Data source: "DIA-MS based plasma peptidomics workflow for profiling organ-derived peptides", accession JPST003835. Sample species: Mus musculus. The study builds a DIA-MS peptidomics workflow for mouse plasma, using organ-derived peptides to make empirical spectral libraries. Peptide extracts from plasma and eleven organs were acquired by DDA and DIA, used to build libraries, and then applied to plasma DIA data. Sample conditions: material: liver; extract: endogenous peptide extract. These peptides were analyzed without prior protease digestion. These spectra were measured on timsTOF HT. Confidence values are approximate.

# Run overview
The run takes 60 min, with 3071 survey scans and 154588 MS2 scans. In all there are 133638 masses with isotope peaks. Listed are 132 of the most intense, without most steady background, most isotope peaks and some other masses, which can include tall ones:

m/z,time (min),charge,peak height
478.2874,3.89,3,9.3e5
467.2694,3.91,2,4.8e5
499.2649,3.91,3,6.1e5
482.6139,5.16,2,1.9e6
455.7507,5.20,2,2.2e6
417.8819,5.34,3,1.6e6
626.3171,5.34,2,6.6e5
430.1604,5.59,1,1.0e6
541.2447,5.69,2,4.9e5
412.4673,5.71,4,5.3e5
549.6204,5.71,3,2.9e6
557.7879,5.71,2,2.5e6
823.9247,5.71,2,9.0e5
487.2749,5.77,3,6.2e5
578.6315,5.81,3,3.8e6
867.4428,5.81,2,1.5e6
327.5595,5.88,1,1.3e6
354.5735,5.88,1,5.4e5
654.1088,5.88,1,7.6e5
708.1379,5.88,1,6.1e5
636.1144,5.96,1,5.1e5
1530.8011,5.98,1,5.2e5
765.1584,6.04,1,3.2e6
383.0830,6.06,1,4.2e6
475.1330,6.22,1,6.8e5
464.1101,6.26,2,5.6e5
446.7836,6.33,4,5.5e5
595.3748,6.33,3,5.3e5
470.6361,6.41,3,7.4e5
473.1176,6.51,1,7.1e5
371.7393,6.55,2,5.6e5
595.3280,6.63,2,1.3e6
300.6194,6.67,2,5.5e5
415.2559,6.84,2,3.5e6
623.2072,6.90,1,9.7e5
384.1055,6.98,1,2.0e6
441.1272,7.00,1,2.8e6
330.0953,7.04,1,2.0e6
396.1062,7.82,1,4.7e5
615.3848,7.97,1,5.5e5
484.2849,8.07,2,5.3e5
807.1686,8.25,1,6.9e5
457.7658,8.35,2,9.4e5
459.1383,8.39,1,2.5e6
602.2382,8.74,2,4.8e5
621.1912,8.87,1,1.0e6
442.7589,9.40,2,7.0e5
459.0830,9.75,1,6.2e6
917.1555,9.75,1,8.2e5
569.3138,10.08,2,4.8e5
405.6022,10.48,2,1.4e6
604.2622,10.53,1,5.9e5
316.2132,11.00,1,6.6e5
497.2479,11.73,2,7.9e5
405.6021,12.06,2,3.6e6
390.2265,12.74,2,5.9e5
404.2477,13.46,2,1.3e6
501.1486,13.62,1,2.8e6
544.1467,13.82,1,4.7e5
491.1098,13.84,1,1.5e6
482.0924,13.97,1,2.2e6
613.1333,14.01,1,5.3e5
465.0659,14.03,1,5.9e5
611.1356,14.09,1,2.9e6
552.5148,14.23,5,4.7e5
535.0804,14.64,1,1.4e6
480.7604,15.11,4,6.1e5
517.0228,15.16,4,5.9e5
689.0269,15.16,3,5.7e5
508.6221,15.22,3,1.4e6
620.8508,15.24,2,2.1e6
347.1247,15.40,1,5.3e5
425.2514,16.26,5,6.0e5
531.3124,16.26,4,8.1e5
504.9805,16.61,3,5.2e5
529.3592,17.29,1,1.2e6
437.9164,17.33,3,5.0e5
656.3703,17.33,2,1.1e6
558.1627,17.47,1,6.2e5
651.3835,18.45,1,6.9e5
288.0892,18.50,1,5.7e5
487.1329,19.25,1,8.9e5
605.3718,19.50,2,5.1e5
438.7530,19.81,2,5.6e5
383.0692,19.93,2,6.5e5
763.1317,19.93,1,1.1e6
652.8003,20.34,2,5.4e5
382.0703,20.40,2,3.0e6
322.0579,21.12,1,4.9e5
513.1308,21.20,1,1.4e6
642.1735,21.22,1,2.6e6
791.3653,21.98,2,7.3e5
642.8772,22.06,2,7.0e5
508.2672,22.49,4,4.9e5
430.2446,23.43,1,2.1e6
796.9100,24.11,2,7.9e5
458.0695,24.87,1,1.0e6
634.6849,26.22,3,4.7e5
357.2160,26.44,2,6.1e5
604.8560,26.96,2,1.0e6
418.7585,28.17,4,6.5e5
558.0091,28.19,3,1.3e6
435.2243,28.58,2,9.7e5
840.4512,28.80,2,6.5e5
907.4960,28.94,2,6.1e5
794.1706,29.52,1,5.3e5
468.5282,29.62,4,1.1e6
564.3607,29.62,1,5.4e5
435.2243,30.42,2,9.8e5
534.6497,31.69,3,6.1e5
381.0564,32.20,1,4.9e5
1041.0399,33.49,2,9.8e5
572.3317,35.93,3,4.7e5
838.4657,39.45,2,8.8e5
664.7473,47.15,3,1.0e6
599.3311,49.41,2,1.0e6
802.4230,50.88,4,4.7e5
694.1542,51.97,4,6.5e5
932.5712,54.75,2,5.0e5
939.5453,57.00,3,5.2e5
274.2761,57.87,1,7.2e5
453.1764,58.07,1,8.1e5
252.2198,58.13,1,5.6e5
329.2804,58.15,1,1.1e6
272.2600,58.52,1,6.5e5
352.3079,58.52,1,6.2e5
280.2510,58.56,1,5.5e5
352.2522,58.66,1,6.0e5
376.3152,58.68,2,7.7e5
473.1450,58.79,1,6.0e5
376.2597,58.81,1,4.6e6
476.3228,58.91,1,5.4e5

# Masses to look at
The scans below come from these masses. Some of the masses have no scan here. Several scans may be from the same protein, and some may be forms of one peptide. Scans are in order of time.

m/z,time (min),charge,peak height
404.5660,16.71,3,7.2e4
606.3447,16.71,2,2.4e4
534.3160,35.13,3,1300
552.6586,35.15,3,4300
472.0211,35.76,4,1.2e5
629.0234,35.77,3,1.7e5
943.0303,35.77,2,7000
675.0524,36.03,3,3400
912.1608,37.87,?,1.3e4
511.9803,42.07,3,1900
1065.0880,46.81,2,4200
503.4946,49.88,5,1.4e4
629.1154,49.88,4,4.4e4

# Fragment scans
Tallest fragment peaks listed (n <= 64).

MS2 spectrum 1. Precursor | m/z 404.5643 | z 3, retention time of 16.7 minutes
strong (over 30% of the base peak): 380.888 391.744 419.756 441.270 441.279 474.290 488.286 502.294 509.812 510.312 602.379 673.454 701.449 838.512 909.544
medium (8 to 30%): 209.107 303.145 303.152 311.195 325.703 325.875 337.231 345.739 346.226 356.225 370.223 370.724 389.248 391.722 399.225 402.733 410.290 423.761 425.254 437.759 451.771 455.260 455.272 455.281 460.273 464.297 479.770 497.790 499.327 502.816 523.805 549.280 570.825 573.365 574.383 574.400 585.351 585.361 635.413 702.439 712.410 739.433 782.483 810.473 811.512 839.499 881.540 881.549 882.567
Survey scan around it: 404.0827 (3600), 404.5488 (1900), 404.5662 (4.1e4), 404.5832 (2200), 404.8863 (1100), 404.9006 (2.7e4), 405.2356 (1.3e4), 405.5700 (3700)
Top candidate: AHKRGLFVHF (confident, 99%)
Marked peaks:
303.15: y2
549.28: y4
502.29: y8^2+
570.83: y9^2+
380.89: y9^3+
209.11: b2
810.47: b7
909.54: b8
455.27: b8^2+
523.81: b9^2+
782.48: a7
881.55: a8

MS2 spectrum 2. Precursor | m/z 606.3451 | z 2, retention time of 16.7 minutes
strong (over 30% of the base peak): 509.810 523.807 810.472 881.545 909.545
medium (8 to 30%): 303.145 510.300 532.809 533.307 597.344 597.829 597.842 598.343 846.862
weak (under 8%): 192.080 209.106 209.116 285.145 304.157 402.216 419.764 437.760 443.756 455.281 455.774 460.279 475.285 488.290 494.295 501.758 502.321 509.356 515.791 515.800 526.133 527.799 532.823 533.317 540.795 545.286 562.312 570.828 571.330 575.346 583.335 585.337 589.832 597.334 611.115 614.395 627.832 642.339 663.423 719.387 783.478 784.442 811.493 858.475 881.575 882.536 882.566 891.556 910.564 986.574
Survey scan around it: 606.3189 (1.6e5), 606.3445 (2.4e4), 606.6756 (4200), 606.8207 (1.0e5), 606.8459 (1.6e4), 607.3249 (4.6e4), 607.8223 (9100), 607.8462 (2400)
The same neutral mass as scan 1, at another charge and at about the same time. Shared peaks include that scan's b2, b7, b8, b8^2+, b9^2+, y2 and y9^2+.
Top candidate: AHKRGLFVHF (confident, 99%)
Marked peaks:
303.15: y2
402.22: y3
719.39: y6
570.83: y9^2+
209.11: b2
810.47: b7
909.55: b8
455.28: b8^2+
523.81: b9^2+
858.48: y7-NH3
986.57: y8-NH3
562.31: y9-NH3^2+
475.29: b4-H2O
533.31: b5-NH3
597.33: precursor-H2O^2+
597.83: precursor-NH3^2+
571.33: y9^2+ isotope

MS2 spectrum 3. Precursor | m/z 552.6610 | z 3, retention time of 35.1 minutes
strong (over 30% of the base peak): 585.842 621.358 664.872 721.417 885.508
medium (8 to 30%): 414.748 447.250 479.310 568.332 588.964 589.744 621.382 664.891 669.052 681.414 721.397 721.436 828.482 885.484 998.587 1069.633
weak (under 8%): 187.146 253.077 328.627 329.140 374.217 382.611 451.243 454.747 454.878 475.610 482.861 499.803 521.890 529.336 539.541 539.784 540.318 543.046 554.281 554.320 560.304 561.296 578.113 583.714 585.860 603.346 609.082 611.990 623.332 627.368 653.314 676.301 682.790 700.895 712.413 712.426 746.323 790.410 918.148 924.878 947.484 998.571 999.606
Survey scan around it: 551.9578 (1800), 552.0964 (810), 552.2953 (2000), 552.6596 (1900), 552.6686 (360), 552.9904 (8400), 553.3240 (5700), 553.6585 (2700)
Top candidate: TILSATALGFLAHKRG (confident, 99%)
Marked peaks:
568.33: y5
681.41: y6
414.75: y7^2+
885.51: y8
998.59: y9
499.80: y9^2+
1069.63: y10
585.84: y11^2+
621.36: y12^2+
664.87: y13^2+
721.42: y14^2+
828.48: b9
712.41: y14-H2O^2+
187.15: a2

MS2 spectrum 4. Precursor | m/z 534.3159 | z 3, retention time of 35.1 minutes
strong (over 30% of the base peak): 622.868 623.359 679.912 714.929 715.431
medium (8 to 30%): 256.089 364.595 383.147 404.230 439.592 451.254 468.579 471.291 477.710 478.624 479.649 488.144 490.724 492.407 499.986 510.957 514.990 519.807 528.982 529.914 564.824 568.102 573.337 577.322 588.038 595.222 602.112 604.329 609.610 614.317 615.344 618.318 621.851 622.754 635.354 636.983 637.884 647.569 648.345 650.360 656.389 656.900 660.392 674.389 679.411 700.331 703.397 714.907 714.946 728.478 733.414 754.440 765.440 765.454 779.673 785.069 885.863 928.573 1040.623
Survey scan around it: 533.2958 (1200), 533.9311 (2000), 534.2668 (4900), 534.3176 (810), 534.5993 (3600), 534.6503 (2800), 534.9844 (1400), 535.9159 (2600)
Top candidate: ATALGFLAHKRGLFV (probable, 90%)
Marked peaks:
622.87: y11^2+
679.41: y12^2+
714.93: y13^2+
765.45: y14^2+
674.39: b7
715.43: y13^2+ isotope

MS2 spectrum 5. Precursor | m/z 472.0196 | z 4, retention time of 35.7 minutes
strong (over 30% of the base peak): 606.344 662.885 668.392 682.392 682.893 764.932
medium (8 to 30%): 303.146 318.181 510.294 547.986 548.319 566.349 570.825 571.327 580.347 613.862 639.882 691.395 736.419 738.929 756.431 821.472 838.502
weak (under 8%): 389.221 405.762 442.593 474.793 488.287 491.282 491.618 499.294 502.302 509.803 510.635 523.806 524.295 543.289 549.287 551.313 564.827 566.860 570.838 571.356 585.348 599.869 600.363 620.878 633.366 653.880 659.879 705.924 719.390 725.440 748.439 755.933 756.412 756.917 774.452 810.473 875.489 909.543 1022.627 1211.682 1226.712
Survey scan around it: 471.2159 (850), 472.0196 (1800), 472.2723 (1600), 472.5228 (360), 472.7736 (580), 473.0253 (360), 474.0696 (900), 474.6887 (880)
Compared with scan 2, this peptide measures about 673.37 Da heavier. Shared peaks include that scan's y2, y6 and y9^2+.
Top candidate: ATALGFLAHKRGLFVHF (confident, 99%)
Marked peaks:
303.15: y2
549.29: y4
719.39: y6
875.49: y7
502.30: y8^2+
570.83: y9^2+
1211.68: y10
606.34: y10^2+
662.89: y11^2+
736.42: y12^2+
491.28: y12^3+
764.93: y13^2+
510.29: y13^3+
821.47: y14^2+
547.99: y14^3+
756.41: y13-NH3^2+
543.29: b6-H2O
318.18: int(LGF)
389.22: int(ALGF)
491.62: y12^3+ isotope
548.32: y14^3+ isotope
756.92: y13-NH3^2+ isotope

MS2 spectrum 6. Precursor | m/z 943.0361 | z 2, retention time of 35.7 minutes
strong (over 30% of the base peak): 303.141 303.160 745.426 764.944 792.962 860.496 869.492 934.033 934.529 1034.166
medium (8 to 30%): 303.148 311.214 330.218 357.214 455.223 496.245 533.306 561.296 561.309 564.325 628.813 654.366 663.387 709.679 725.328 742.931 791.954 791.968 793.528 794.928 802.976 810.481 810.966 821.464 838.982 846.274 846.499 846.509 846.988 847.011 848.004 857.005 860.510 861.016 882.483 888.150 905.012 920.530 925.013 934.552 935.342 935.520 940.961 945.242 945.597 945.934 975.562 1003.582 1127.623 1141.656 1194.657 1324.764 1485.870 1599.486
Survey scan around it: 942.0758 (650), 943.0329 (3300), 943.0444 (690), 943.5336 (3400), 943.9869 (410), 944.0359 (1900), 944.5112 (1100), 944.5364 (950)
The same neutral mass as scan 5, at another charge and at about the same time. Recurring here: scan 5's y2, y13^2+ and y14^2+.
Top candidate: ATALGFLAHKRGLFVHF (confident, 99%)
Marked peaks:
303.15: y2
1003.58: y8
1324.76: y11
764.94: y13^2+
821.46: y14^2+
857.01: y15^2+
357.21: b4
561.31: b6
745.43: b8
882.48: b9
791.97: b15^2+
860.50: b16^2+
1194.66: y10-NH3
654.37: y11-NH3^2+
533.31: a6
934.03: precursor-H2O^2+
934.53: precursor-NH3^2+

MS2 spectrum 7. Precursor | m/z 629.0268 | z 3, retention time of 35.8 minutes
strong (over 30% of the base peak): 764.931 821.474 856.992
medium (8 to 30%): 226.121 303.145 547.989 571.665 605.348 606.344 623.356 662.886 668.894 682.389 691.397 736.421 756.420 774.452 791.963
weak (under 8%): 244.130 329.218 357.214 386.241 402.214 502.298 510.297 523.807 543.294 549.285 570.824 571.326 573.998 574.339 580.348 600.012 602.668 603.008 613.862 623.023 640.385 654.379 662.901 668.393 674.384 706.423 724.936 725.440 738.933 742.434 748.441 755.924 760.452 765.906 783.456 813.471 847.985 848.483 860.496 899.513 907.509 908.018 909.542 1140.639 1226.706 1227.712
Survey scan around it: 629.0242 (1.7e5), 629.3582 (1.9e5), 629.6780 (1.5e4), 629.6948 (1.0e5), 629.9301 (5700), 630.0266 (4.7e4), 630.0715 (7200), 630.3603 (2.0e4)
Same neutral mass as scan 6, at another charge and at about the same time. Recurring here: that scan's b4, b15^2+, b16^2+, y2, y13^2+, y14^2+ and y15^2+.
Top candidate: ATALGFLAHKRGLFVHF (confident, 99%)
Marked peaks:
303.15: y2
402.21: y3
549.29: y4
502.30: y8^2+
1140.64: y9
570.82: y9^2+
606.34: y10^2+
662.89: y11^2+
736.42: y12^2+
764.93: y13^2+
821.47: y14^2+
547.99: y14^3+
856.99: y15^2+
571.67: y15^3+
907.51: y16^2+
605.35: y16^3+
244.13: b3
357.21: b4
674.38: b7
668.89: b13^2+
742.43: b14^2+
791.96: b15^2+
860.50: b16^2+
654.38: y11-NH3^2+
756.42: y13-NH3^2+
848.48: y15-NH3^2+
226.12: b3-H2O
543.29: b6-H2O
783.46: b15-NH3^2+
329.22: a4
623.02: precursor-H2O^3+
623.36: precursor-NH3^3+
571.33: y9^2+ isotope
908.02: y16^2+ isotope

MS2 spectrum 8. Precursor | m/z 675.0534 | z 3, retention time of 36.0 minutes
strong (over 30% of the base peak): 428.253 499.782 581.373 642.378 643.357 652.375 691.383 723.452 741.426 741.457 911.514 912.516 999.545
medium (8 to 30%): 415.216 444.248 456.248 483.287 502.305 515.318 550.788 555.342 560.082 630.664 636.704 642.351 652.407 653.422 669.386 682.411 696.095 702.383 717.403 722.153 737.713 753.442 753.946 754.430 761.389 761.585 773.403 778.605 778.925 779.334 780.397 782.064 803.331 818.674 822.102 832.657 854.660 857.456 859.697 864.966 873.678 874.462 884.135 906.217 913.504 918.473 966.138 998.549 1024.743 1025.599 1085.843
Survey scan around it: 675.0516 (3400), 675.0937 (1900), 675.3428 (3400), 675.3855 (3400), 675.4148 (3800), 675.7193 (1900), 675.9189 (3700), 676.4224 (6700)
Top candidate: KSDVIVVGGGISGMAAAKLLH (probable, 90%)
Marked peaks:
581.37: y5
652.41: y6
723.45: y7
911.51: y9
998.55: y10
499.78: y10^2+
691.38: y15^2+
642.38: b6
741.46: b7
428.25: b9^2+
912.52: b10
1025.60: b11
669.39: precursor-NH3^3+
415.22: int(SDVI)

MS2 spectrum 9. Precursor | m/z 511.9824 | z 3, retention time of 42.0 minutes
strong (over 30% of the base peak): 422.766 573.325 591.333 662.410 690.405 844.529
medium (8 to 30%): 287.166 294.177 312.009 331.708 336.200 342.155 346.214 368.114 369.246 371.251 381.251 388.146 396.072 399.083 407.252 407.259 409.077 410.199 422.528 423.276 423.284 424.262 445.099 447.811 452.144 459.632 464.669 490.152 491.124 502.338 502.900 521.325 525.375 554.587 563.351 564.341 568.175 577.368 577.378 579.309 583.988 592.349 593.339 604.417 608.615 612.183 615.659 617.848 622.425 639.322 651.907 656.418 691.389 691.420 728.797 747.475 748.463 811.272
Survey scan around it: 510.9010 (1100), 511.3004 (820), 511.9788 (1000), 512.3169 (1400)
Top candidate: RHLPSVPGLLKLFG (probable, 90%)
Marked peaks:
577.37: y5
747.48: y7
844.53: y8
422.77: y8^2+
564.34: y11^2+
407.25: b3
591.33: b5
690.41: b6
656.42: b12^2+
573.33: b5-H2O
287.17: b5-H2O^2+
662.41: a6
381.25: int(PGLL)
502.34: int(LKLF)
622.43: int(PGLLKL)

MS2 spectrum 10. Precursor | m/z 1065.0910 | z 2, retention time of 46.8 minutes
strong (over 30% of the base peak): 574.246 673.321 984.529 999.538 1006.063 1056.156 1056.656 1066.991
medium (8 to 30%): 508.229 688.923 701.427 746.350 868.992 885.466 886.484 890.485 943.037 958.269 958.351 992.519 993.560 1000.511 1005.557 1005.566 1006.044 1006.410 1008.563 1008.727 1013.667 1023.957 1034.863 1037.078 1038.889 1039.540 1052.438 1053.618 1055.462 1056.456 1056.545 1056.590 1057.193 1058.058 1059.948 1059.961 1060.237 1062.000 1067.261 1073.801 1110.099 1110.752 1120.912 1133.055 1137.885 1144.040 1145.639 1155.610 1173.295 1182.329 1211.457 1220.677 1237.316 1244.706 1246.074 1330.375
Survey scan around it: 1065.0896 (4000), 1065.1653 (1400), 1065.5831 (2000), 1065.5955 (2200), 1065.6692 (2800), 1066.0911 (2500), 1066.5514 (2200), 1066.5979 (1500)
Top candidate: [Acetyl]-SNKSDVIVVGGGISGMAAAKLL (probable, 90%)
Marked peaks:
1145.64: y13
1244.71: y14
574.25: b5
673.32: b6
885.47: b8
984.53: b9
1155.61: b12
999.54: b21^2+
1056.59: precursor-NH3^2+

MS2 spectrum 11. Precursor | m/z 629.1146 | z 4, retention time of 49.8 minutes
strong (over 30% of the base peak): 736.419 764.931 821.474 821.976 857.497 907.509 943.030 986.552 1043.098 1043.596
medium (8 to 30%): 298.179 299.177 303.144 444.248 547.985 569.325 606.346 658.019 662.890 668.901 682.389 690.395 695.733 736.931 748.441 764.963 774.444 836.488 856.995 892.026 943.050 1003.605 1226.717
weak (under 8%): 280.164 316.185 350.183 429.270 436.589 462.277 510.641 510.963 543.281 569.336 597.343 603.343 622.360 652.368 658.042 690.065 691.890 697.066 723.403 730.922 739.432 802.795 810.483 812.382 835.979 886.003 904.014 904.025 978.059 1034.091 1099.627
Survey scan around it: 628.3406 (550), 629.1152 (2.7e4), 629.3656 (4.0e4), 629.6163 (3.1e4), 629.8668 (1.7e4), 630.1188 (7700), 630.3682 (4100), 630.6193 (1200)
Against scan 7, the neutral mass is about 628.37 Da heavier. Shared peaks include scan 7's y10^2+, y11^2+, y12^2+, y13^2+, y14^2+, y14^3+, y15^2+ and y16^2+.
Top candidate: LTTILSATALGFLAHKRGLFVHF (confident, 99%)
Marked peaks:
303.14: y2
606.35: y10^2+
662.89: y11^2+
736.42: y12^2+
764.93: y13^2+
821.47: y14^2+
547.99: y14^3+
857.00: y15^2+
907.51: y16^2+
943.03: y17^2+
986.55: y18^2+
658.04: y18^3+
1043.10: y19^2+
695.73: y19^3+
1099.63: y20^2+
316.19: b3
429.27: b4
1034.09: y19-H2O^2+
298.18: b3-H2O
821.98: y14^2+ isotope
1043.60: y19^2+ isotope

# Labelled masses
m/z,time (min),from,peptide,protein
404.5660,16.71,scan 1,AHKRGLFVHF,Maob
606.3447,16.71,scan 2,AHKRGLFVHF,Maob
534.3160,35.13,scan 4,ATALGFLAHKRGLFV,Maob
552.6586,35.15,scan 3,TILSATALGFLAHKRG,Maob
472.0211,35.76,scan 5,ATALGFLAHKRGLFVHF,Maob
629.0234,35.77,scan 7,ATALGFLAHKRGLFVHF,Maob
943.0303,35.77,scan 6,ATALGFLAHKRGLFVHF,Maob
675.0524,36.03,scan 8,KSDVIVVGGGISGMAAAKLLH,Maob
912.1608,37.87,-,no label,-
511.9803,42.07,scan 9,RHLPSVPGLLKLFG,Maob
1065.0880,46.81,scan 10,[Acetyl]-SNKSDVIVVGGGISGMAAAKLL,Maob
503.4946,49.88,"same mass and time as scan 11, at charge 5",LTTILSATALGFLAHKRGLFVHF,Maob
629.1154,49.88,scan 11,LTTILSATALGFLAHKRGLFVHF,Maob

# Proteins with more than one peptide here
- Scans 1, 2, 3, 4, 5, 6, 7, 8, 9, 10 and 11: 8 peptides of Amine oxidase [flavin-containing] B (Maob, Q8BW75). These scans cover residues 2-24 and 484-520 of its 520 residues.